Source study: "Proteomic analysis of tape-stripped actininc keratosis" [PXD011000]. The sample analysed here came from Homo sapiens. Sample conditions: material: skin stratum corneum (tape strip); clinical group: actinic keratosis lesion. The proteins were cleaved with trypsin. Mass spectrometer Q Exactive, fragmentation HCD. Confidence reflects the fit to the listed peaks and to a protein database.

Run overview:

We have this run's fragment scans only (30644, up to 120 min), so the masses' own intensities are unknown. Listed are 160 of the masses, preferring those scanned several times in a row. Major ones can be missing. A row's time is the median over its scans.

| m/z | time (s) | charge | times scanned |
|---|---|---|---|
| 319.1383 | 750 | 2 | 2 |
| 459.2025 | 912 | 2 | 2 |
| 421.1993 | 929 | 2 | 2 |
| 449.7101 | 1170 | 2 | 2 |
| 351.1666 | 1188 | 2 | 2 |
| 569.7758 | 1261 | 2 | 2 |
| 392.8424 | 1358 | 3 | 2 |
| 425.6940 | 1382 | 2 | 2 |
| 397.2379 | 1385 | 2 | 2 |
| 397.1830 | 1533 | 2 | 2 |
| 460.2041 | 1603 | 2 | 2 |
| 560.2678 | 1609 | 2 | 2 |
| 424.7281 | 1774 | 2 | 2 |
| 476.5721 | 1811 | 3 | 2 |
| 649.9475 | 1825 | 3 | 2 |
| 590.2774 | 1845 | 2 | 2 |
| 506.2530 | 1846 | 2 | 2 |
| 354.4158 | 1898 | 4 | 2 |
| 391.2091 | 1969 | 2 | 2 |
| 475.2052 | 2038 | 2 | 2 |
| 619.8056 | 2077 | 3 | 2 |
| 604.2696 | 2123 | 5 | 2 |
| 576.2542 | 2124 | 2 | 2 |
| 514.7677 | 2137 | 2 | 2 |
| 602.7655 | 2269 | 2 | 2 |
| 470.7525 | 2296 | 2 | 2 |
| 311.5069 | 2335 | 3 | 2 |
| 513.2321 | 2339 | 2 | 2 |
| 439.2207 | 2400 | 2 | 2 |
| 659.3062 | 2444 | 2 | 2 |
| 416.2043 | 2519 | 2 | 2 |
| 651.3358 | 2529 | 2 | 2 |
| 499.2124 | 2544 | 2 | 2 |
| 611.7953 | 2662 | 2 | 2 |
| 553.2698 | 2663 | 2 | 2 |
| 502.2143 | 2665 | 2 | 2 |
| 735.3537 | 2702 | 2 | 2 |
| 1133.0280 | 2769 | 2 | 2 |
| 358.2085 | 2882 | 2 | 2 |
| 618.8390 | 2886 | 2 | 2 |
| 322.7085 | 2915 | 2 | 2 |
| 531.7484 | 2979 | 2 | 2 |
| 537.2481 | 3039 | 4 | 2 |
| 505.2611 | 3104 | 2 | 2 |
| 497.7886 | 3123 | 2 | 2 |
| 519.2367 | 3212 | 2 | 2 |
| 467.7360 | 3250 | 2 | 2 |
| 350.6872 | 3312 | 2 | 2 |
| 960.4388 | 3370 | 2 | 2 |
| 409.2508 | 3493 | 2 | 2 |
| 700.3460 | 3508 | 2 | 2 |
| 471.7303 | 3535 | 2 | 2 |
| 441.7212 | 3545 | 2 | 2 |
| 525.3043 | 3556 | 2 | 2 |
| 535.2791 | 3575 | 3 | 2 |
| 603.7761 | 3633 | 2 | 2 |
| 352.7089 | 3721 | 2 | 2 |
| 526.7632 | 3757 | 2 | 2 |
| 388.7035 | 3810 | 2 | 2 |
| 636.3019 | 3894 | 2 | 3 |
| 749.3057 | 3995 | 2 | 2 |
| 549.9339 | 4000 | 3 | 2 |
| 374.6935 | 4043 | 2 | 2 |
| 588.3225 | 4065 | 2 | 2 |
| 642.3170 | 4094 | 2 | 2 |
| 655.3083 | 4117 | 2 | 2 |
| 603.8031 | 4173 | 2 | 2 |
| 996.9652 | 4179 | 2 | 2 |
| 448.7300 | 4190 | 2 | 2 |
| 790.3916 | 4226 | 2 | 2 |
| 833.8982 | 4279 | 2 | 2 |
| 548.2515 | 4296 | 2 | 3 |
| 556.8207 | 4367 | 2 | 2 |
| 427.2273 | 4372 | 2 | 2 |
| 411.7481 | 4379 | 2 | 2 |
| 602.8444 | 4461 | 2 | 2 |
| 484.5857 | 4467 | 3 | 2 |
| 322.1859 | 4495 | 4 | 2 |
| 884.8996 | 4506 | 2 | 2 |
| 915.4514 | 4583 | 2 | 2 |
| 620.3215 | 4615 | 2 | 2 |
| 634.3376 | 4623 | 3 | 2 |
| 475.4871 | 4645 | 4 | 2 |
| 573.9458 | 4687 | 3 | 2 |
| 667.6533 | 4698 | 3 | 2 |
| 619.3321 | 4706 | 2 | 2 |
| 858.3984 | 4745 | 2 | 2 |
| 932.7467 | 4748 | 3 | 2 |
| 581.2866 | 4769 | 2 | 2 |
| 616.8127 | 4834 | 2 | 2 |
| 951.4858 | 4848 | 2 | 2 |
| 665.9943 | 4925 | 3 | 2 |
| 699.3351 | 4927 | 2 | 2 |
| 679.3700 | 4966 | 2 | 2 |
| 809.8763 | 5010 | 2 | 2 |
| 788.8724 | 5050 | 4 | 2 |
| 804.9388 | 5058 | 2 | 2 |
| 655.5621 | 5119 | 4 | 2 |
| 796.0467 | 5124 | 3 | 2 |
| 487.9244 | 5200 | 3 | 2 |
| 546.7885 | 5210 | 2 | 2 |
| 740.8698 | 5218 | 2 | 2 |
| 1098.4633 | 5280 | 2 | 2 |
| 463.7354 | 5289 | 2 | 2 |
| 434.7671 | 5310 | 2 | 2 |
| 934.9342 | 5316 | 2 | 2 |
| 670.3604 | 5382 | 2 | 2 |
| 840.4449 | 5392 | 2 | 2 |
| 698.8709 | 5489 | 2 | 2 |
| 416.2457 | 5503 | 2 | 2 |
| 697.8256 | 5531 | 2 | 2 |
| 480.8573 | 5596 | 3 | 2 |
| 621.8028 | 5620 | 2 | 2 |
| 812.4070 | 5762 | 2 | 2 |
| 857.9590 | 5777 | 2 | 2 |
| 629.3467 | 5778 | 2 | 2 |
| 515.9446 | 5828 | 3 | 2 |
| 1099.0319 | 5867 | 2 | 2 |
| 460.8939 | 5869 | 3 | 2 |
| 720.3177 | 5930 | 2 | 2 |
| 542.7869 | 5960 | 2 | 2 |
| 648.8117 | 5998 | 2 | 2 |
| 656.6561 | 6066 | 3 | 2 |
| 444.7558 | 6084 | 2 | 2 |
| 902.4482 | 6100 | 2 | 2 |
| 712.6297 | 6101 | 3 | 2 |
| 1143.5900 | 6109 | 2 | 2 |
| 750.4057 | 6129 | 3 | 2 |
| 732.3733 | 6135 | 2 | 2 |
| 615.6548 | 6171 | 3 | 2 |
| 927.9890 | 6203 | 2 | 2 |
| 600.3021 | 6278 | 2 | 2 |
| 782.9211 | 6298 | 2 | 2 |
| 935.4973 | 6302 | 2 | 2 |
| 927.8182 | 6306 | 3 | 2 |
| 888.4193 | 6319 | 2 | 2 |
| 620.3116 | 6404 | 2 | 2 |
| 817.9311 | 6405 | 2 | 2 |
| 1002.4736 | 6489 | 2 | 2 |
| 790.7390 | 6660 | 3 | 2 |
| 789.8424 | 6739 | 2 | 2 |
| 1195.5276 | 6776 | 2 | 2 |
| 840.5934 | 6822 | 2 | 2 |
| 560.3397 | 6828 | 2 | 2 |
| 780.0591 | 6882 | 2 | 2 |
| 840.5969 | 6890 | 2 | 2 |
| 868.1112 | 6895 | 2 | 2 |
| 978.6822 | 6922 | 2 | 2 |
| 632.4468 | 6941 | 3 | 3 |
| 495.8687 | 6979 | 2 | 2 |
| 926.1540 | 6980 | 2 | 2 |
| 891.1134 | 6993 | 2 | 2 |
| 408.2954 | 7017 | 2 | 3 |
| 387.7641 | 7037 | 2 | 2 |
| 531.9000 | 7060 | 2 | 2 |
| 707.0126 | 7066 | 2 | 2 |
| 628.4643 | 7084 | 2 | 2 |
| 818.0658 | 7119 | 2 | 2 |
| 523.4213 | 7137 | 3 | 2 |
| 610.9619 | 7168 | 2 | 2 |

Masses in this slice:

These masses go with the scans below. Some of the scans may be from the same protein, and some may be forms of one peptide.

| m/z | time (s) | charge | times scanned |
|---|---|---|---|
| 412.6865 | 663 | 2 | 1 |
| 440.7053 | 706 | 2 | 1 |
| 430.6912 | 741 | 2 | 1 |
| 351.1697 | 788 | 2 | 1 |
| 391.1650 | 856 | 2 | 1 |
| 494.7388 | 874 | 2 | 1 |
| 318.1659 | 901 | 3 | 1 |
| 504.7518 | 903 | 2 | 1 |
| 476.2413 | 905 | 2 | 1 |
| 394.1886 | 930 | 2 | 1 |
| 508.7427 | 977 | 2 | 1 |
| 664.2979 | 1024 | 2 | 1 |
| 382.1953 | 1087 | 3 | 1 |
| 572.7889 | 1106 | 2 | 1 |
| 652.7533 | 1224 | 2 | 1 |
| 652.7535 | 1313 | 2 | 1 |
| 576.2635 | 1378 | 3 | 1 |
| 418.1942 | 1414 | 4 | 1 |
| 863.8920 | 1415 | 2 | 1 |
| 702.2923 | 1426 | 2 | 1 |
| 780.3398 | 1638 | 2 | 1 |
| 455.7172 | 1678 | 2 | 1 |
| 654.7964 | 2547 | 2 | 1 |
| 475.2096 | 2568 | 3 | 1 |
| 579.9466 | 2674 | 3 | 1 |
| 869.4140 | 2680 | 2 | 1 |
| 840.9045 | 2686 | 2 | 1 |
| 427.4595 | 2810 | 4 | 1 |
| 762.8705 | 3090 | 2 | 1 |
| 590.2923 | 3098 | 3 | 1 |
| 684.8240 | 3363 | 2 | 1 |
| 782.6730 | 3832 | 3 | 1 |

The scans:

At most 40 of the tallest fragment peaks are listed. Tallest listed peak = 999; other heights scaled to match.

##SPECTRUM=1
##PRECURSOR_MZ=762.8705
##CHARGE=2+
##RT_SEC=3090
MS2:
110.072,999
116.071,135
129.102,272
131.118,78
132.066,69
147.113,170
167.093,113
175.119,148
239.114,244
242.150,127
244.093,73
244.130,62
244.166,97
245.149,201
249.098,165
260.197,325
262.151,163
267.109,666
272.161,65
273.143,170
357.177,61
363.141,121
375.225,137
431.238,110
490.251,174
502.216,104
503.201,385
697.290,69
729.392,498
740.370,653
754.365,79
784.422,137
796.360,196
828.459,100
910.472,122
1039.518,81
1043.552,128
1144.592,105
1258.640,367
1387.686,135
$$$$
Match: HENTSQVPLQESR
Reliability: fairly confident, 90%
Not ruled out: none found
Protein: Filaggrin (FLG, P20930)
Fragment assignments: immonium H = 110.072, b2 = 267.109, y6 = 729.392, y11 = 1258.640, a2 = 239.114, b7 = 796.360, b2-H2O = 249.098, y2 = 262.151, y1 = 175.119, y12 = 1387.686, y9 = 1043.552, int LQ = 242.150, b3-H2O = 363.141, y10 = 1144.592, y7 = 828.459, precursor-NH3++ = 754.365, int EN = 244.093, b6 = 697.290

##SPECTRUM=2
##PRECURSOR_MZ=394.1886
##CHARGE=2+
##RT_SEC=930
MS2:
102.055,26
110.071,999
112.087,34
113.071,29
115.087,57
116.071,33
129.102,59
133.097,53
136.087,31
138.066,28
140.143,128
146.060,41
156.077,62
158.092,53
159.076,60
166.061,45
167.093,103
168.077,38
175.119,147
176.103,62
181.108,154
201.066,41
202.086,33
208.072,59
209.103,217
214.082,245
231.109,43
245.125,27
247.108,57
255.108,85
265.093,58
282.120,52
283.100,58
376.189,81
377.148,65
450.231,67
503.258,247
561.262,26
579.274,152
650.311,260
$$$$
Match: HAETSSR
Reliability: confident, 98%
Not ruled out: none found
Protein: Filaggrin (FLG, P20930)
Fragment assignments: immonium H = 110.071, y6 = 650.311, b2 = 209.103, a2 = 181.108, y5 = 579.274, y1 = 175.119, y4 = 450.231, y1-NH3 = 158.092, immonium R-NH3 = 112.087, y2-NH3 = 245.125, immonium E = 102.055, y5-H2O = 561.262

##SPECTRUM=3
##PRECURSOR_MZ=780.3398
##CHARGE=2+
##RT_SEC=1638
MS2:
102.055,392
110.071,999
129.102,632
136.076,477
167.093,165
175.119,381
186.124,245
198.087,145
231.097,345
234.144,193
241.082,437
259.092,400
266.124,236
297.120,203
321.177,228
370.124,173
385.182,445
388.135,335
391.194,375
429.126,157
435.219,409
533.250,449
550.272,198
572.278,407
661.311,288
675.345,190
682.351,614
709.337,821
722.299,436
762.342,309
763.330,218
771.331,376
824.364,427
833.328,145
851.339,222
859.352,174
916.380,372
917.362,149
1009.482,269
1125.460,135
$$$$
Match: EEEYGKN[Deamidated]HHNSSK
Reliability: confident, 99%
Not ruled out: none found
Protein: Filaggrin (FLG, P20930)
Fragment assignments: immonium H = 110.071, y6 = 709.337, y1-H2O = 129.102, immonium Y = 136.076, b2-H2O = 241.082, y7 = 824.364, y4 = 435.219, y5 = 572.278, b2 = 259.092, a1 = 102.055, precursor-H2O++ = 771.331, a2 = 231.097, b3 = 388.135, y9 = 1009.482, int GK = 186.124, y3 = 321.177, b7 = 851.339, y2 = 234.144, b3-H2O = 370.124, b7-H2O = 833.328, b9 = 1125.460

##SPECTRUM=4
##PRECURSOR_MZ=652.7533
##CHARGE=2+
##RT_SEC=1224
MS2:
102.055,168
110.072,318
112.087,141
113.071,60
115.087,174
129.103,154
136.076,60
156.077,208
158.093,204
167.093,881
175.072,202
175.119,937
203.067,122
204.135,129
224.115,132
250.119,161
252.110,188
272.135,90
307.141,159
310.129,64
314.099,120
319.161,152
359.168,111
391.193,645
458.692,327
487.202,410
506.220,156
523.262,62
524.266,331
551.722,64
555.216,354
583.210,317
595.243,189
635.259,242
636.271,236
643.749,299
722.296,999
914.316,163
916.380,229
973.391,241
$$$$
Match: DSEGH[Carbamidomethyl]SEDSER
Reliability: fairly confident, 90%
Not ruled out: none found
Protein: Filaggrin (FLG, P20930)
Fragment assignments: y6 = 722.296, y1 = 175.119, y3 = 391.193, y8++ = 487.202, a5 = 555.216, y7++ = 458.692, immonium H = 110.072, b5 = 583.210, precursor-H2O++ = 643.749, y5 = 635.259, y8 = 973.391, y7 = 916.380, y1-NH3 = 158.093, a2 = 175.072, y10++ = 595.243, int GH[Carbamidomethyl] = 252.110, immonium E = 102.055, b8 = 914.316, y4 = 506.220, immonium R-NH3 = 112.087, int GH[Carbamidomethyl]-CO = 224.115, b2 = 203.067, b3-H2O = 314.099, y9++ = 551.722

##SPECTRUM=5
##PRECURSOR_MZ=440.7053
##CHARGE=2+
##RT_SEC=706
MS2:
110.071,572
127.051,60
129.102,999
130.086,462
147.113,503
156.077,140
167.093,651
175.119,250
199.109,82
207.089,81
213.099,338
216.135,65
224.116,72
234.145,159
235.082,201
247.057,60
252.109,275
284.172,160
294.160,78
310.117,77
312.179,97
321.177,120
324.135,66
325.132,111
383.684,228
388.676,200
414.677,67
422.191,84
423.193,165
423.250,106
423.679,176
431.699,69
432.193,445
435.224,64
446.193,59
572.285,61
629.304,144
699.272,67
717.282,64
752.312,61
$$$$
Against scan 3, the neutral mass is about 679.27 Da lighter. Recurring here: that scan's y2, y3 and y4. Shifted by that mass: that scan's b9 to 446.193 (b3 here).
Match: NHH[Carbamidomethyl]NSSK
Reliability: leaning, 75%
Not ruled out: another sequence or form (doubtful, 25%)
Protein: Filaggrin (FLG, P20930), if the peptide is right
Fragment assignments: y1-H2O = 129.102, immonium H = 110.071, y1 = 147.113, y1-NH3 = 130.086, precursor-NH3++ = 432.193, b2 = 252.109, y6++ = 383.684, b2-NH3 = 235.082, y2 = 234.145, y5 = 629.304, y3 = 321.177, a2 = 224.116, precursor-H2O++ = 431.699, b5++ = 324.135, y2-H2O = 216.135, y4 = 435.224, b3 = 446.193

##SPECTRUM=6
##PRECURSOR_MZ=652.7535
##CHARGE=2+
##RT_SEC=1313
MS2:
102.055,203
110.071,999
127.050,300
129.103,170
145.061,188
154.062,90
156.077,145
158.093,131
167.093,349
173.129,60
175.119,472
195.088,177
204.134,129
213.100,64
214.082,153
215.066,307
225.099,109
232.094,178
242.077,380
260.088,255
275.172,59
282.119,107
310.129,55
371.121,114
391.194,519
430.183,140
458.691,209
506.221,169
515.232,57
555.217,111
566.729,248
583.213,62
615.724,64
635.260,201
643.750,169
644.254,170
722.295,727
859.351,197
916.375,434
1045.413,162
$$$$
The same precursor as scan 4. A modification may sit on another residue here, which would move the fragments between the two sites. Shared peaks include that scan's b5, y1, y3, y4, y5 and y6.
Match: [Carbamidomethyl]-DSEGHSEDSER
Reliability: fairly confident, 90%
Not ruled out: none found
Protein: Filaggrin (FLG, P20930)
Fragment assignments: immonium H = 110.071, y6 = 722.295, y3 = 391.194, y1 = 175.119, y8 = 916.375, b2-H2O = 242.077, int GH-CO = 167.093, b2 = 260.088, y10++ = 566.729, y8++ = 458.691, immonium E = 102.055, y5 = 635.260, y7 = 859.351, a1 = 145.061, a2 = 232.094, int GH = 195.088, precursor-H2O++ iso1 = 644.254, precursor-H2O++ = 643.750, y4 = 506.221, y9 = 1045.413, y7++ = 430.183, y1-NH3 = 158.093, b3-H2O = 371.121, a5 = 555.217, int HS = 225.099, int GHS = 282.119, b5 = 583.213

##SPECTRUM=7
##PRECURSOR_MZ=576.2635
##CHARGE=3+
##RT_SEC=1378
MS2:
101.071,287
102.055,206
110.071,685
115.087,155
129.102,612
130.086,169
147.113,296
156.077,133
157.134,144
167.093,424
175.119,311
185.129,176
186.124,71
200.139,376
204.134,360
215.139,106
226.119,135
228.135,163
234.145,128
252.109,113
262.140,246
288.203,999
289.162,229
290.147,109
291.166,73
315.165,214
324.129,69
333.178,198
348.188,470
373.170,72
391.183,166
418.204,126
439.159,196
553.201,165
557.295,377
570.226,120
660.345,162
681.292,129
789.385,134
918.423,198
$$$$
Match: [Carbamidomethyl]-HEDNKQEENKENR
Reliability: tentative, 50%
Not ruled out: H[Carbamidomethyl]EDNKQEENKENR (doubtful, 20%); HE[Carbamidomethyl]DNKQEENKENR (doubtful, 5%); another sequence or form (doubtful, 25%)
The fragments leave the site open.
Protein: Filaggrin (FLG, P20930), if the peptide is right
Fragment assignments (best match): immonium H = 110.071, a1 = 167.093, y1 = 175.119, immonium Q = 101.071, y2 = 289.162, immonium E = 102.055, y7 = 918.423, b3 = 439.159, b4 = 553.201, y5 = 660.345, y6 = 789.385, b5 = 681.292, y3 = 418.204, b2 = 324.129

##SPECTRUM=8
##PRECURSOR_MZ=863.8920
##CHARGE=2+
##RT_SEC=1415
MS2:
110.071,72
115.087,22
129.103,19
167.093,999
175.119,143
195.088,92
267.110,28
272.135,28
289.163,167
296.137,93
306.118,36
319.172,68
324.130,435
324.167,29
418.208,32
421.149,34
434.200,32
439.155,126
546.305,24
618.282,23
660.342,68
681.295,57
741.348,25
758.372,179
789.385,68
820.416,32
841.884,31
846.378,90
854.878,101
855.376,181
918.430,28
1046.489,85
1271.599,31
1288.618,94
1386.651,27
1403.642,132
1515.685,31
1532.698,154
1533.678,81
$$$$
Match: [Carbamidomethyl]-HEDNKQEENKENR
Reliability: tentative, 50%
Not ruled out: H[Carbamidomethyl]EDNKQEENKENR (tentative, 40%)
The fragments leave the site open.
Protein: Filaggrin (FLG, P20930)
Fragment assignments (best match): a1 = 167.093, b2 = 324.130, precursor-NH3++ = 855.376, y2 = 289.163, y12 = 1532.698, y1 = 175.119, y11 = 1403.642, b3 = 439.155, precursor-H2O++ = 854.878, y10 = 1288.618, a2 = 296.137, b1 = 195.088, y8 = 1046.489, immonium H = 110.071, y5 = 660.342, y6 = 789.385, b5 = 681.295, b2-H2O = 306.118, b3-H2O = 421.149, y3 = 418.208, y10-NH3 = 1271.599, y12-NH3 = 1515.685, y7 = 918.430, y2-NH3 = 272.135, y4 = 546.305

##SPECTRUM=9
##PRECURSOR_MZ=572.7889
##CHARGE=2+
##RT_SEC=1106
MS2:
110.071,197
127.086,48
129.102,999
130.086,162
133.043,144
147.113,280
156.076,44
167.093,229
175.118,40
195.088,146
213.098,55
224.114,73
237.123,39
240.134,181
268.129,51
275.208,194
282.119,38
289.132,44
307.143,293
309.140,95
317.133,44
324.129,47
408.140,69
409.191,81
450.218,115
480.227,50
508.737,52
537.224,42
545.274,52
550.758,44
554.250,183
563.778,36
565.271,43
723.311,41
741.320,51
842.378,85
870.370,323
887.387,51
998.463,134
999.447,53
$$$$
Match: [Carbamidomethyl]-RHESSSEKK
Reliability: tentative, 45%
Not ruled out: RH[Carbamidomethyl]ESSSEKK (doubtful, 20%); another sequence or form (doubtful, 35%)
The fragments leave the site open.
Protein: Filaggrin (FLG, P20930), if the peptide is right
Fragment assignments (best match): y1-H2O = 129.102, b7 = 870.370, y1 = 147.113, immonium H = 110.071, y2 = 275.208, y1-NH3 = 130.086, b8 = 998.463, a7 = 842.378, b6 = 741.320, b3 = 480.227, b6-H2O = 723.311, precursor-H2O++ = 563.778

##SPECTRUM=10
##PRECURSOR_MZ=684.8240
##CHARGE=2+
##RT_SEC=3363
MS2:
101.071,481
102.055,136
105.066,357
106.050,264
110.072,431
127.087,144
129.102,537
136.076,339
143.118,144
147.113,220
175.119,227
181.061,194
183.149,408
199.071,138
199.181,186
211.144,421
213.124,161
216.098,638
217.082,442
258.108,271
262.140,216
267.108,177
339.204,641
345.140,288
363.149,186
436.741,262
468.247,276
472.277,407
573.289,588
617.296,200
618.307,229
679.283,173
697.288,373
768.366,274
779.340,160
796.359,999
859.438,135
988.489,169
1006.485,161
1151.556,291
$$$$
Compared with scan 1, the neutral mass is about 156.09 Da lighter. Shared peaks include that scan's b2, b6 and b7. Moved by the same mass: scan 1's y6 to 573.289 (y5 here), y10 to 988.489 (y9 here).
Match: HENTSQVPLQES
Reliability: confident, 99%
Not ruled out: none found
Protein: Filaggrin (FLG, P20930)
Fragment assignments: b7 = 796.359, int PLQ = 339.204, y5 = 573.289, immonium Q = 101.071, y2-H2O = 217.082, immonium H = 110.072, b6 = 697.288, y3-H2O = 345.140, int PLQE = 468.247, a7 = 768.366, y1 = 106.050, y3 = 363.149, b2 = 267.108, b6-H2O = 679.283, y9 = 988.489, b9 = 1006.485, b7-NH3 = 779.340, immonium E = 102.055

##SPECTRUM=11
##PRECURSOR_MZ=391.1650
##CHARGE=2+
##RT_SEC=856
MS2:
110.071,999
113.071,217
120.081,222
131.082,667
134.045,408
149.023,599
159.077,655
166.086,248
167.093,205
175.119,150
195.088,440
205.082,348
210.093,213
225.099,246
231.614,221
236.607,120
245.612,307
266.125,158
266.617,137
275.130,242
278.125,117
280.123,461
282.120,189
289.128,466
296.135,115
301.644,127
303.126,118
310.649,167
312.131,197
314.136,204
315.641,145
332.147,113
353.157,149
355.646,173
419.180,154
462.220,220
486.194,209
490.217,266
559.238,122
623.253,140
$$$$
Match: ASHGHSAD
Reliability: confident, 99%
Not ruled out: none found
Protein: Filaggrin (FLG, P20930)
Fragment assignments: immonium H = 110.071, a2 = 131.082, b2 = 159.077, b6++ = 289.128, b6-H2O++ = 280.123, int HG = 195.088, y1 = 134.045, y2 = 205.082, b5++ = 245.612, b5 = 490.217, int SH = 225.099, a5 = 462.220, y5 = 486.194, int HG-CO = 167.093, y6++ = 312.131, int SHG = 282.120, y7++ = 355.646, int SHGH = 419.180, b4 = 353.157, b7-H2O++ = 315.641, y6 = 623.253, b6-H2O = 559.238, b5-H2O++ = 236.607, y6-H2O++ = 303.126, b3-H2O = 278.125, b3 = 296.135, int HGH = 332.147

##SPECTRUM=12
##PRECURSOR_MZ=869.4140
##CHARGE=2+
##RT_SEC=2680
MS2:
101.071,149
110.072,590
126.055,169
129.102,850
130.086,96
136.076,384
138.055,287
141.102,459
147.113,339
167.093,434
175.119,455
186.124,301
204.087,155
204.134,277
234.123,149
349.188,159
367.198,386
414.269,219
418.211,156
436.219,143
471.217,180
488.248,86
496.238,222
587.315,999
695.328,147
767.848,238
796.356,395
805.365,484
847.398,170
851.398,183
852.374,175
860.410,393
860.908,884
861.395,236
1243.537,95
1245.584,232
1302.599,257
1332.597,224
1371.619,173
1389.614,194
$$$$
Match: KGYSPTH[Carbamidomethyl]REEEYGK
Reliability: tentative, 50%
Not ruled out: KGYSPTHRE[Carbamidomethyl]EEYGK (doubtful, 10%); KGYSPTHREE[Carbamidomethyl]EYGK (doubtful, 10%); another sequence or form (doubtful, 30%)
The fragments leave the site open.
Protein: Filaggrin (FLG, P20930), if the peptide is right
Fragment assignments (best match): precursor-NH3++ = 860.908, y1-H2O = 129.102, immonium H = 110.072, y13++ = 805.365, b13++ = 796.356, precursor-H2O++ = 860.410, y3 = 367.198, immonium Y = 136.076, y1 = 147.113, b2 = 186.124, y2 = 204.134, y10 = 1302.599, b12++ = 767.848, y4 = 496.238, b11 = 1371.619, b3 = 349.188, b4-H2O = 418.211, y11++ = 695.328, b4 = 436.219, y1-NH3 = 130.086

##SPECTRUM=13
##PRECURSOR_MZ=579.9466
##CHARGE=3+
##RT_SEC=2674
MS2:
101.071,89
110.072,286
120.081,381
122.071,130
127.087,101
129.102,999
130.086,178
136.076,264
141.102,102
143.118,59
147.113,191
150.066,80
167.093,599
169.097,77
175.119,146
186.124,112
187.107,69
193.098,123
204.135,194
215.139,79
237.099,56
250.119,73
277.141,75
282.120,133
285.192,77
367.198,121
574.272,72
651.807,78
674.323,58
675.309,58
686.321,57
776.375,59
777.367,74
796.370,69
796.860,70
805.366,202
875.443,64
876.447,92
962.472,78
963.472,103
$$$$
Match: KGYSPTH[Carbamidomethyl]REEEYGK
Reliability: doubtful, 20%
Not ruled out: KGYSPTHREEE[Carbamidomethyl]YGK (doubtful, 5%); KGYSPTHRE[Carbamidomethyl]EEYGK (doubtful, 5%); KGYSPTHREE[Carbamidomethyl]EYGK (doubtful, 5%); another sequence or form (leaning, 65%)
The fragments leave the site open.
Protein: Filaggrin (FLG, P20930), if the peptide is right
Fragment assignments (best match): y1-H2O = 129.102, immonium H = 110.072, immonium Y = 136.076, y13++ = 805.366, y2 = 204.135, y1 = 147.113, y1-NH3 = 130.086, y3 = 367.198, b2 = 186.124, y10++ = 651.807, b2-NH3 = 169.097, precursor-NH3+++ = 574.272, y13-NH3++ = 796.860, y2-NH3 = 187.107, b11++ = 686.321

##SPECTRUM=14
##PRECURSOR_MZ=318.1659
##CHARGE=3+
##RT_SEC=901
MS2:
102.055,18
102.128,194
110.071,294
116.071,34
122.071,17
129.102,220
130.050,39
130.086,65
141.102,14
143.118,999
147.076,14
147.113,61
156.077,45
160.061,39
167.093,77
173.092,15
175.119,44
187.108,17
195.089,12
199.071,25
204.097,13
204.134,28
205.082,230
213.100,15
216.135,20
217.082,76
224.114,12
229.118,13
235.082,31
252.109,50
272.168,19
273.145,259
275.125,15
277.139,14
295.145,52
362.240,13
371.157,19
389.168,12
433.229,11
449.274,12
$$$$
Match: NHHNSSKK selected as M+1
Reliability: leaning, 80%
Not ruled out: another sequence or form (doubtful, 20%)
Protein: Filaggrin (FLG, P20930), if the peptide is right
Fragment assignments: immonium H = 110.071, y1-H2O = 129.102, y1-NH3 = 130.086, y1 = 147.113, b2 = 252.109, b2-NH3 = 235.082, y4-H2O++ = 216.135, b3-H2O = 371.157, y3 = 362.240, y4 = 449.274, a2 = 224.114, b3++ = 195.089, b3 = 389.168

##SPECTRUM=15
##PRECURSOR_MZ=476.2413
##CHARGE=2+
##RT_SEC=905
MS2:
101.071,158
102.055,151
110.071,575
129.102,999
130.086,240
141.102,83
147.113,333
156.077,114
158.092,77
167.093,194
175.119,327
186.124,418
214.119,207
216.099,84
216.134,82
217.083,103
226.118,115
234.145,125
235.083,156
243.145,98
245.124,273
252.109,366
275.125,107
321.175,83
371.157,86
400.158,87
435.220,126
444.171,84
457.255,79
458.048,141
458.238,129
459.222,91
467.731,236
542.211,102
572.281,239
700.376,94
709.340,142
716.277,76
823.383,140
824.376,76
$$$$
Compared with scan 3, the neutral mass is about 608.20 Da lighter. The peaks in common include scan 3's y2, y3, y4, y5 and y6. Shifted by that mass: scan 3's b7 to 243.145 (b2 here).
Match: KNHHNSSK
Reliability: confident, 99%
Not ruled out: none found
Protein: Filaggrin (FLG, P20930)
Fragment assignments: y1-H2O = 129.102, immonium H = 110.071, y1 = 147.113, y1-NH3 = 130.086, y5 = 572.281, precursor-NH3++ = 467.731, y6 = 709.340, y7 = 823.383, y4 = 435.220, y2 = 234.145, b2-NH3 = 226.118, b2 = 243.145, y3 = 321.175, y2-H2O = 216.134

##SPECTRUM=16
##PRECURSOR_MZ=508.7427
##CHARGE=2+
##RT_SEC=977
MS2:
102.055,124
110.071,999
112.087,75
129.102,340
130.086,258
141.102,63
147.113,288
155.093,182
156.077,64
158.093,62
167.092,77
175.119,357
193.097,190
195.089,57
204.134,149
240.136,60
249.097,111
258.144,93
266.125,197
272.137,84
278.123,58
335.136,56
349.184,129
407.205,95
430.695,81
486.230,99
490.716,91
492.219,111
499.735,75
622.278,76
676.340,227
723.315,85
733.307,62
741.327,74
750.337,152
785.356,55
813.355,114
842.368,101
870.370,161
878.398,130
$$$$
Match: RH[Carbamidomethyl]ESSSEK
Reliability: tentative, 45%
Not ruled out: [Carbamidomethyl]-RHESSSEK (doubtful, 20%); RHE[Carbamidomethyl]SSSEK (doubtful, 10%); another sequence or form (doubtful, 25%)
The fragments leave the site open.
Protein: Filaggrin (FLG, P20930), if the peptide is right
Fragment assignments (best match): immonium H = 110.071, y1-H2O = 129.102, y1 = 147.113, y1-NH3 = 130.086, b7 = 870.370, immonium E = 102.055, y7-H2O = 842.368, y2-H2O = 258.144, b6-H2O = 723.315, y7++ = 430.695, precursor-H2O++ = 499.735, immonium R-NH3 = 112.087, b6 = 741.327

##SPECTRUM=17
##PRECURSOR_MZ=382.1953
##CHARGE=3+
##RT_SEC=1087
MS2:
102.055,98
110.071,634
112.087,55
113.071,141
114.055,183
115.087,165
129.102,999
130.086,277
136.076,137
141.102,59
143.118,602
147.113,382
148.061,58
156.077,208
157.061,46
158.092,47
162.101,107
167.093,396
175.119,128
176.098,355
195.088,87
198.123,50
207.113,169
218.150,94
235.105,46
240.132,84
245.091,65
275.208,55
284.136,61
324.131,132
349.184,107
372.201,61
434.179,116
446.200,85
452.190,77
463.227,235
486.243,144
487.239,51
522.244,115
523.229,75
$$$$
Match: [Carbamidomethyl]-RHESSSEKK
Reliability: doubtful, 25%
Not ruled out: RH[Carbamidomethyl]ESSSEKK (doubtful, 25%); another sequence or form (tentative, 50%)
The fragments leave the site open.
Protein: Filaggrin (FLG, P20930), if the peptide is right
Fragment assignments (best match): y1-H2O = 129.102, immonium H = 110.071, b2-H2O++ = 167.093, y1 = 147.113, b2++ = 176.098, y1-NH3 = 130.086, immonium E = 102.055, b4++ = 284.136, y2 = 275.208, immonium R-NH3 = 112.087

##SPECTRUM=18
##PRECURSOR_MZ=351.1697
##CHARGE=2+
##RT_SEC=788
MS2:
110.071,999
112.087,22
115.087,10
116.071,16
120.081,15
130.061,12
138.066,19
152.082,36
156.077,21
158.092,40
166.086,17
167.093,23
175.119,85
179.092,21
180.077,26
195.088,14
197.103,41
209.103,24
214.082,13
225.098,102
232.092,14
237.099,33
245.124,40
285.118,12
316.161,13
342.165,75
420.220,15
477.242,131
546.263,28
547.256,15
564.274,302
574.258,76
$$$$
Match: HSGSASR
Reliability: confident, 99%
Not ruled out: none found
Protein: Filaggrin (FLG, P20930)
Fragment assignments: immonium H = 110.071, y6 = 564.274, y5 = 477.242, b2 = 225.098, y1 = 175.119, precursor-H2O++ = 342.165, a2 = 197.103, y1-NH3 = 158.092, y2-NH3 = 245.124, y6-H2O = 546.263, immonium R-NH3 = 112.087, y4 = 420.220, int SGS = 232.092, y3-NH3 = 316.161, int SGS-H2O = 214.082

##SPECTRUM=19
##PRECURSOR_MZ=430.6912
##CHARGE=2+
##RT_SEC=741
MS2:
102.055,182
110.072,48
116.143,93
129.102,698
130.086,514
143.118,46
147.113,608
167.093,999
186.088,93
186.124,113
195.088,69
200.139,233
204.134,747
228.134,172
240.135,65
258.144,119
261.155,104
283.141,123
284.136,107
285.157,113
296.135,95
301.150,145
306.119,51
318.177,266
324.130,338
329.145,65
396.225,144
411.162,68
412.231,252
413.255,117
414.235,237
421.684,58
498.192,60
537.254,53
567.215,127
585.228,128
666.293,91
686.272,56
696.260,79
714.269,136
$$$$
Match: [Carbamidomethyl]-HESSSEK
Reliability: tentative, 45%
Not ruled out: H[Carbamidomethyl]ESSSEK (tentative, 45%)
The fragments leave the site open.
Protein: Filaggrin (FLG, P20930)
Fragment assignments (best match): a1 = 167.093, y1-H2O = 129.102, y1 = 147.113, y1-NH3 = 130.086, b2 = 324.130, immonium E = 102.055, b6 = 714.269, b5 = 585.228, b5-H2O = 567.215, y2-H2O = 258.144, a2 = 296.135, y6 = 666.293, b6-H2O = 696.260, b1 = 195.088, b3 = 411.162, b4 = 498.192, precursor-H2O++ = 421.684, a6 = 686.272, y5 = 537.254, b2-H2O = 306.119, immonium H = 110.072

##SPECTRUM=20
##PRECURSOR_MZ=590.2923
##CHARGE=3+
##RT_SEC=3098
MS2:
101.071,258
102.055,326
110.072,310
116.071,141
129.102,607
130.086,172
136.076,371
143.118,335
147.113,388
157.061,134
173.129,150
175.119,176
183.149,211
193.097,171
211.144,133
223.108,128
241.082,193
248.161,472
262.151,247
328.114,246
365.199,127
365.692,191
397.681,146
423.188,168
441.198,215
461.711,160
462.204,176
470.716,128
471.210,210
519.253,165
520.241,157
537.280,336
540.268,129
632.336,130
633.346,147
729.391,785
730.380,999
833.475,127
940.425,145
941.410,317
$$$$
Match: SRHEN[Deamidated]TSQVPLQESR
Reliability: tentative, 40%
Not ruled out: SRHENTSQ[Deamidated]VPLQESR (doubtful, 25%); another sequence or form (doubtful, 35%)
The fragments leave the site open.
Protein: Filaggrin (FLG, P20930), if the peptide is right
Fragment assignments (best match): y6 = 729.391, immonium E = 102.055, b8 = 941.410, immonium H = 110.072, immonium Q = 101.071, y2 = 262.151, b8++ = 471.210, b8-H2O++ = 462.204, y1 = 175.119, y4 = 519.253, y5 = 632.336, y6++ = 365.199

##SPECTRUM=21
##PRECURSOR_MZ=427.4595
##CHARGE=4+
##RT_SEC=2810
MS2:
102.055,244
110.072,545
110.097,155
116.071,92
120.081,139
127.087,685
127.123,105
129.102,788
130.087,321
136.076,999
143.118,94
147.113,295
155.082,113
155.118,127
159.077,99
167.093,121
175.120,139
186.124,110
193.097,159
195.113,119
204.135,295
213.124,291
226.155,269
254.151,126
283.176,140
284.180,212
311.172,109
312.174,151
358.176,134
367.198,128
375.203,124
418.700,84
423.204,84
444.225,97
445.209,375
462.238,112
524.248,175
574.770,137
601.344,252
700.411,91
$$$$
Match: [Delta:H(2)C(2)]-KGYSPTHREEEYGK
Reliability: fairly confident, 90%
Not ruled out: none found
Protein: Filaggrin (FLG, P20930)
Fragment assignments: immonium Y = 136.076, y1-H2O = 129.102, immonium H = 110.072, b4-NH3 = 445.209, y1-NH3 = 130.087, y1 = 147.113, y2 = 204.135, immonium E = 102.055, y8++ = 524.248, y9++ = 574.770, b3-NH3 = 358.176, y3 = 367.198, b1 = 155.118, b3 = 375.203, b2-NH3 = 195.113, b4 = 462.238, y2-H2O = 186.124, a1 = 127.123, b4-H2O = 444.225, precursor-NH3++++ = 423.204

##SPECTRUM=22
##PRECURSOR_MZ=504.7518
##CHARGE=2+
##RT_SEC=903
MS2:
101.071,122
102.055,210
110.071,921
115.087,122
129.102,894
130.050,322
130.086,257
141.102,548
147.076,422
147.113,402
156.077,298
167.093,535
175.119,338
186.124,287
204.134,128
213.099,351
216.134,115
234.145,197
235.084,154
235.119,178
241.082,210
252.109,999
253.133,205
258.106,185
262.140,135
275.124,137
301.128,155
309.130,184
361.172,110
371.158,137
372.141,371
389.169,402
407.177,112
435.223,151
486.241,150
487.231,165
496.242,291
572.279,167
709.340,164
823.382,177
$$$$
Against scan 15, the neutral mass is about 57.02 Da heavier. The peaks in common include scan 15's y1, y2, y4, y5, y6 and y7.
Match: GKNHHNSSK
Reliability: confident, 99%
Not ruled out: none found
Protein: Filaggrin (FLG, P20930)
Fragment assignments: immonium H = 110.071, y1-H2O = 129.102, y1 = 147.113, int NHH = 389.169, precursor-NH3++ = 496.242, b2 = 186.124, y1-NH3 = 130.086, y2 = 234.145, y7 = 823.382, y5 = 572.279, y6 = 709.340, y4 = 435.223, y2-H2O = 216.134

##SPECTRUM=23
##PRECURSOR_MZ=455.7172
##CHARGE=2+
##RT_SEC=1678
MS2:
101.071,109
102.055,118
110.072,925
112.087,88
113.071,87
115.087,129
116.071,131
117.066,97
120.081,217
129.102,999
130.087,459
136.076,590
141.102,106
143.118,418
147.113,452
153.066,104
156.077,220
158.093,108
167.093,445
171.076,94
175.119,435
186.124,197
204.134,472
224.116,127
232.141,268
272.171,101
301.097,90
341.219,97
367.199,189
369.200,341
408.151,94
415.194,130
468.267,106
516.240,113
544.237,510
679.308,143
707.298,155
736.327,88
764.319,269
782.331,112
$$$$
Against scan 21, the neutral mass is about 796.39 Da lighter. The peaks in common include that scan's y1, y2 and y3.
Match: REEEYGK
Reliability: fairly confident, 95%
Not ruled out: none found
Protein: Filaggrin (FLG, P20930)
Fragment assignments: y1-H2O = 129.102, immonium Y = 136.076, b4 = 544.237, y2 = 204.134, y1-NH3 = 130.087, y1 = 147.113, b6 = 764.319, y2-H2O = 186.124, y3 = 367.199, b5 = 707.298, a5 = 679.308, b3 = 415.194, immonium E = 102.055, a4 = 516.240, immonium R-NH3 = 112.087, a6 = 736.327

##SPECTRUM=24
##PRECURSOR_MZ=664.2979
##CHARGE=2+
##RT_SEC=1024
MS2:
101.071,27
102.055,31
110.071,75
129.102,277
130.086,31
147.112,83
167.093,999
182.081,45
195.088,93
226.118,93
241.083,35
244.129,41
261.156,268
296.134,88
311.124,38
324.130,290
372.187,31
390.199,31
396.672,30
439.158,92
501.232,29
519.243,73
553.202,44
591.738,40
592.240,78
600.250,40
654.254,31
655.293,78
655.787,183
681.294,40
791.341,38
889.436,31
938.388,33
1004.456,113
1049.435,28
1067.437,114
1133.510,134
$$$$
Match: [Carbamidomethyl]-HEDNKQEENK
Reliability: tentative, 60%
Not ruled out: H[Carbamidomethyl]EDNKQEENK (doubtful, 30%)
The fragments leave the site open.
Protein: Filaggrin (FLG, P20930)
Fragment assignments (best match): a1 = 167.093, b2 = 324.130, y1-H2O = 129.102, y2 = 261.156, precursor-NH3++ = 655.787, y9 = 1133.510, b8 = 1067.437, y8 = 1004.456, b1 = 195.088, b3 = 439.158, a2 = 296.134, y1 = 147.112, precursor-H2O++ = 655.293, immonium H = 110.071, y4 = 519.243, b4 = 553.202, y2-NH3 = 244.129, b5 = 681.294, b6-H2O = 791.341, b7 = 938.388, y3 = 390.199, y1-NH3 = 130.086, y3-H2O = 372.187, y7 = 889.436, immonium E = 102.055, b6-NH3++ = 396.672, y4-H2O = 501.232, b8-H2O = 1049.435, immonium Q = 101.071

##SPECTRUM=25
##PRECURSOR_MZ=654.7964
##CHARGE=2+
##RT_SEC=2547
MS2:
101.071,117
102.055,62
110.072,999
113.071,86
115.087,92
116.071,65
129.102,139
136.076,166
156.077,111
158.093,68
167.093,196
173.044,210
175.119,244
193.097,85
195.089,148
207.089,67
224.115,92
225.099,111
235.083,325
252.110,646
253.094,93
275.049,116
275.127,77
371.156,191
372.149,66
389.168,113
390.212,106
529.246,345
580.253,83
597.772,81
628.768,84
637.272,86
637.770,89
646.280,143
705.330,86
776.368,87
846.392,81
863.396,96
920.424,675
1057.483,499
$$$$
Match: NHHGSAWEQSR
Reliability: confident, 99%
Not ruled out: none found
Protein: Filaggrin (FLG, P20930)
Fragment assignments: immonium H = 110.072, y8 = 920.424, b2 = 252.110, y9 = 1057.483, y9++ = 529.246, b2-NH3 = 235.083, y1 = 175.119, int HG-CO = 167.093, b3-H2O = 371.156, int HG = 195.089, precursor-NH3++ = 646.280, immonium Q = 101.071, b3 = 389.168, y3 = 390.212, y7 = 863.396, a2 = 224.115, y6 = 776.368, y5 = 705.330, y10++ = 597.772, int HH = 275.127, y1-NH3 = 158.093, immonium E = 102.055

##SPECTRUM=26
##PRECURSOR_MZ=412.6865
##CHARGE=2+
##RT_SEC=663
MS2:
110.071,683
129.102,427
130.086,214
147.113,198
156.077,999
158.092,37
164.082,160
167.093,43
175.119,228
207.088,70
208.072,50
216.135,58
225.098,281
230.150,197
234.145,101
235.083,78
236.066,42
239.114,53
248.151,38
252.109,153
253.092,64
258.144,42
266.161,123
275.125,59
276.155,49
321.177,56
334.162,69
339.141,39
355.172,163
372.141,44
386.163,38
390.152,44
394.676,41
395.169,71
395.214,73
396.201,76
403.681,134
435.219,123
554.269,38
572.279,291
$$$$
Relative to scan 3, this peptide measures about 735.31 Da lighter. Recurring here: that scan's y2, y3, y4 and y5. Shifted by that mass: scan 3's b9 to 390.152 (b3 here).
Match: N[Deamidated]HHNSSK
Reliability: confident, 99%
Not ruled out: none found
Protein: Filaggrin (FLG, P20930)
Fragment assignments: immonium H = 110.071, y1-H2O = 129.102, y5 = 572.279, a2 = 225.098, y1-NH3 = 130.086, y1 = 147.113, y6++ = 355.172, int HN = 252.109, precursor-H2O++ = 403.681, y4 = 435.219, y2 = 234.145, b2-H2O = 235.083, b2 = 253.092, int HH = 275.125, y2-H2O = 216.135, y3 = 321.177, b3-H2O = 372.141, b3 = 390.152, b2-NH3 = 236.066, int HNS = 339.141, y5-H2O = 554.269

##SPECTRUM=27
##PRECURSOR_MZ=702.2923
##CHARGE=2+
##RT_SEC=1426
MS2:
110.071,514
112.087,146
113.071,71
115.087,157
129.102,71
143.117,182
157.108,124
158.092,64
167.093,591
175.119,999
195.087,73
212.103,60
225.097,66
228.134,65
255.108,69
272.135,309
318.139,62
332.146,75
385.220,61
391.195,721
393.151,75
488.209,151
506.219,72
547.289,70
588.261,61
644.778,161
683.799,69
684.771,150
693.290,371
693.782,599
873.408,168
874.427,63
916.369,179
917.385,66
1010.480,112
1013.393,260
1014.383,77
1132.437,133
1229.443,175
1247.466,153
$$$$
Against scan 6, this peptide measures about 99.08 Da heavier. Recurring here: that scan's y1, y3, y4 and y8.
Match: RDSEGHSEDSER
Reliability: confident, 99%
Not ruled out: none found
Protein: Filaggrin (FLG, P20930)
Fragment assignments: y1 = 175.119, y3 = 391.195, precursor-NH3++ = 693.782, int GH-CO = 167.093, immonium H = 110.071, precursor-H2O++ = 693.290, b2 = 272.135, b9 = 1013.393, y8 = 916.369, b11 = 1229.443, y11 = 1247.466, b4 = 488.209, immonium R-NH3 = 112.087, y10 = 1132.437, y1-H2O = 157.108, int GH = 195.087, y4 = 506.219, b2-NH3 = 255.108, int HS = 225.097, y1-NH3 = 158.092

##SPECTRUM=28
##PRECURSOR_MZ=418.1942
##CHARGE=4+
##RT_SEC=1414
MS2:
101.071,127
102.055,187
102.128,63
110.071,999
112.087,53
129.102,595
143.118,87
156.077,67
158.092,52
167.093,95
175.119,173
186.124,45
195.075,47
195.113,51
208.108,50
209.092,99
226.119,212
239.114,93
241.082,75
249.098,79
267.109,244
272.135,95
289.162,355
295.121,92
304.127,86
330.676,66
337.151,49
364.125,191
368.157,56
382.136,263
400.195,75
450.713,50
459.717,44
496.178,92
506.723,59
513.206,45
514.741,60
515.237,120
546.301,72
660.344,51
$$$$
Match: HEDNKQEENKENR
Reliability: confident, 99%
Not ruled out: none found
Protein: Filaggrin (FLG, P20930)
Fragment assignments: immonium H = 110.071, y2 = 289.162, b3 = 382.136, b2 = 267.109, b3-H2O = 364.125, immonium E = 102.055, y1 = 175.119, immonium Q = 101.071, y8-NH3++ = 515.237, y2-NH3 = 272.135, a2 = 239.114, b4 = 496.178, b5-NH3++ = 304.127, b2-H2O = 249.098, y3-H2O = 400.195, y4 = 546.301, y5++ = 330.676, y8-H2O++ = 514.741, b6-NH3++ = 368.157, immonium R-NH3 = 112.087, y1-NH3 = 158.092, y5 = 660.344, y7-H2O++ = 450.713, y7++ = 459.717

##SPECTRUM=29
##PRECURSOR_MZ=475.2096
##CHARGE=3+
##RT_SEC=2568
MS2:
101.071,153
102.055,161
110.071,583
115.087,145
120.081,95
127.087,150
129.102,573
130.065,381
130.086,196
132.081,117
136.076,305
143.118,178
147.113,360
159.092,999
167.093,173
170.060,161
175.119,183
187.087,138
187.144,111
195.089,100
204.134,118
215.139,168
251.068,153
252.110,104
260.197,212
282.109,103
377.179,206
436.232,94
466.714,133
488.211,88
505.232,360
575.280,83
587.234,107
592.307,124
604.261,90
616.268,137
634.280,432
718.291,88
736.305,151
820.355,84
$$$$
Compared with scan 25, the neutral mass is about 115.03 Da heavier. Shared peaks include that scan's b2. Moved by the same mass: scan 25's y3 to 505.232 (y4 here), y5 to 820.355 (y6 here).
Match: NHHGSAWEQSRD
Reliability: confident, 99%
Not ruled out: none found
Protein: Filaggrin (FLG, P20930)
Fragment assignments: immonium W = 159.092, immonium H = 110.071, y5 = 634.280, y4 = 505.232, y3 = 377.179, immonium E = 102.055, immonium Q = 101.071, y5-H2O = 616.268, b6-NH3 = 587.234, b2 = 252.110, b3++ = 195.089, b6 = 604.261, y4-NH3 = 488.211, y6 = 820.355

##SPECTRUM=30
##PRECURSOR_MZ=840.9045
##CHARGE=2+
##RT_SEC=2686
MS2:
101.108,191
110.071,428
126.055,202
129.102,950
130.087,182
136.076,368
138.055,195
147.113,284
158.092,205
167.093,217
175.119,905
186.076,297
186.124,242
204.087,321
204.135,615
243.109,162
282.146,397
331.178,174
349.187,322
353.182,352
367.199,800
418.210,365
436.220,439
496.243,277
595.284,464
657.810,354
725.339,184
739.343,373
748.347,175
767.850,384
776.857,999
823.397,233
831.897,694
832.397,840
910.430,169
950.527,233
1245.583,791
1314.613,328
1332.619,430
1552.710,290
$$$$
Compared with scan 21, the neutral mass is about 26.01 Da lighter. Shared peaks include that scan's y1, y2 and y3. Moved by the same mass: scan 21's b3 to 349.187, b4 to 436.220.
Match: KGYSPTHREEEYGK
Reliability: confident, 99%
Not ruled out: none found
Protein: Filaggrin (FLG, P20930)
Fragment assignments: y13++ = 776.857, y1-H2O = 129.102, precursor-NH3++ = 832.397, y3 = 367.199, y10 = 1245.583, precursor-H2O++ = 831.897, y2 = 204.135, b4 = 436.220, y11 = 1332.619, immonium H = 110.071, b13++ = 767.850, b12++ = 739.343, immonium Y = 136.076, b4-H2O = 418.210, b11++ = 657.810, b11 = 1314.613, b3 = 349.187, y13 = 1552.710, y1 = 147.113, y4 = 496.243, b2 = 186.124, a1 = 101.108, y1-NH3 = 130.087, y12++ = 748.347, b3-H2O = 331.178, y7 = 910.430

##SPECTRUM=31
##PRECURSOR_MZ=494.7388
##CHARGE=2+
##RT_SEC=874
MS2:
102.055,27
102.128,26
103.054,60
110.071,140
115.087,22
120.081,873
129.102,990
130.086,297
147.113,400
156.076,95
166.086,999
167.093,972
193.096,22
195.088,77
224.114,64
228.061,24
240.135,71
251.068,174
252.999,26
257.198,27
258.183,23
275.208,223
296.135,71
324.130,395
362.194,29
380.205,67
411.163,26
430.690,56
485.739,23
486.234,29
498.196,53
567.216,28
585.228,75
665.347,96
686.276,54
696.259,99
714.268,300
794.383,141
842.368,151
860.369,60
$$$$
Match: [Carbamidomethyl]-HESSSEKK
Reliability: leaning, 70%
Not ruled out: H[Carbamidomethyl]ESSSEKK (doubtful, 20%)
The fragments leave the site open.
Protein: Filaggrin (FLG, P20930)
Fragment assignments (best match): y1-H2O = 129.102, a1 = 167.093, y1 = 147.113, b2 = 324.130, b6 = 714.268, y1-NH3 = 130.086, y2 = 275.208, b7 = 842.368, y7 = 794.383, immonium H = 110.071, b6-H2O = 696.259, y6 = 665.347, b1 = 195.088, b5 = 585.228, a2 = 296.135, a6 = 686.276, b4 = 498.196, b5-H2O = 567.216, immonium E = 102.055, y2-H2O = 257.198, b3 = 411.163, y2-NH3 = 258.183

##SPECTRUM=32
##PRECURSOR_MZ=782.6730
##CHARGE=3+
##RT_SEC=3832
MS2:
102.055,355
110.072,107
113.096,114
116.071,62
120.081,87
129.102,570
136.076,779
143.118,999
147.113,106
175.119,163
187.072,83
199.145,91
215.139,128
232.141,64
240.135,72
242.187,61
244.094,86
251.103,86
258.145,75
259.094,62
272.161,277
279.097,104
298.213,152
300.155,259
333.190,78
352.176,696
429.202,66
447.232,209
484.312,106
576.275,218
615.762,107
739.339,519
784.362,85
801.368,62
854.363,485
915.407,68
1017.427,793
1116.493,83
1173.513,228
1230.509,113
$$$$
Match: [Carbamidomethyl]-LEEKEDNEEGVYDYENTGR
Reliability: leaning, 70%
Not ruled out: another sequence or form (doubtful, 30%)
Protein: Filaggrin (FLG, P20930), if the peptide is right
Fragment assignments: a1 = 143.118, y8 = 1017.427, immonium Y = 136.076, y6 = 739.339, y7 = 854.363, immonium E = 102.055, a2 = 272.161, b2 = 300.155, precursor++ = 1173.513, y5 = 576.275, y4 = 447.232, y1 = 175.119, b10 = 1230.509, b10++ = 615.762, int YD = 279.097, int YD-CO = 251.103, int NE = 244.094, int EG = 187.072, y9 = 1116.493, y3 = 333.190, int EK = 258.145, int EK-H2O = 240.135, b7 = 915.407, b3 = 429.202, y2 = 232.141, b6 = 801.368, int EE = 259.094

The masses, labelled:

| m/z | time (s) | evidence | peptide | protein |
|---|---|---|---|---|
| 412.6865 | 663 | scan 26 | N[Deamidated]HHNSSK | FLG |
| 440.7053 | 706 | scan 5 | NHH[Carbamidomethyl]NSSK (uncertain) | FLG, if the peptide is right |
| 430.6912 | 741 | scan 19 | [Carbamidomethyl]-HESSSEK (site uncertain) | FLG |
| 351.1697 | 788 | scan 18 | HSGSASR | FLG |
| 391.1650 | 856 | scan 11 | ASHGHSAD | FLG |
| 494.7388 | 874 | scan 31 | [Carbamidomethyl]-HESSSEKK (site uncertain) | FLG |
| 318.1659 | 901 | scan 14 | NHHNSSKK selected as M+1 (uncertain) | FLG, if the peptide is right |
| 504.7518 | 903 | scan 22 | GKNHHNSSK | FLG |
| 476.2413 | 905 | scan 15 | KNHHNSSK | FLG |
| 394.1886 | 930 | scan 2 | HAETSSR | FLG |
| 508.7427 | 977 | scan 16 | RH[Carbamidomethyl]ESSSEK (only a guess) | FLG, if the peptide is right |
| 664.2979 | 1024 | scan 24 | [Carbamidomethyl]-HEDNKQEENK (site uncertain) | FLG |
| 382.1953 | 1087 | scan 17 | [Carbamidomethyl]-RHESSSEKK (only a guess) | FLG, if the peptide is right |
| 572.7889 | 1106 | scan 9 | [Carbamidomethyl]-RHESSSEKK (only a guess) | FLG, if the peptide is right |
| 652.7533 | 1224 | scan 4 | DSEGH[Carbamidomethyl]SEDSER | FLG |
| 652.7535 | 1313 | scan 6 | [Carbamidomethyl]-DSEGHSEDSER | FLG |
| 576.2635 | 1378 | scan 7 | [Carbamidomethyl]-HEDNKQEENKENR (uncertain) | FLG, if the peptide is right |
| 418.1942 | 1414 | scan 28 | HEDNKQEENKENR | FLG |
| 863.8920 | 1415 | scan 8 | [Carbamidomethyl]-HEDNKQEENKENR (site uncertain) | FLG |
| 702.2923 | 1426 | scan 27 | RDSEGHSEDSER | FLG |
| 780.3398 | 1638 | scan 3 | EEEYGKN[Deamidated]HHNSSK | FLG |
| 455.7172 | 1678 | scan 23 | REEEYGK | FLG |
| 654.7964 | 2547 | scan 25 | NHHGSAWEQSR | FLG |
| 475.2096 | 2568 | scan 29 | NHHGSAWEQSRD | FLG |
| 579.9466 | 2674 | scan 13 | KGYSPTH[Carbamidomethyl]REEEYGK (only a guess) | FLG, if the peptide is right |
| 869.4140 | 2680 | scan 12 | KGYSPTH[Carbamidomethyl]REEEYGK (only a guess) | FLG, if the peptide is right |
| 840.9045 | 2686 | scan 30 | KGYSPTHREEEYGK | FLG |
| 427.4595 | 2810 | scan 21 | [Delta:H(2)C(2)]-KGYSPTHREEEYGK | FLG |
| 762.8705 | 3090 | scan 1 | HENTSQVPLQESR | FLG |
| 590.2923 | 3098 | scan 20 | SRHEN[Deamidated]TSQVPLQESR (only a guess) | FLG, if the peptide is right |
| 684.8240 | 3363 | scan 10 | HENTSQVPLQES | FLG |
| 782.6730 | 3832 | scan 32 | [Carbamidomethyl]-LEEKEDNEEGVYDYENTGR (uncertain) | FLG, if the peptide is right |

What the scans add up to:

- Scans 1, 2, 3, 4, 6, 8, 10, 11, 15, 18, 19, 21, 22, 23, 24, 25, 26, 27, 28, 29, 30 and 31: 19 peptides of Filaggrin (FLG, P20930). These scans cover residues 110-122, 152-159, 162-182, 276-288, 301-331, 344-351 and 360-366 of its 4061 residues. Scans 5, 7, 9, 12, 13, 14, 16, 17, 20 and 32 may belong here too.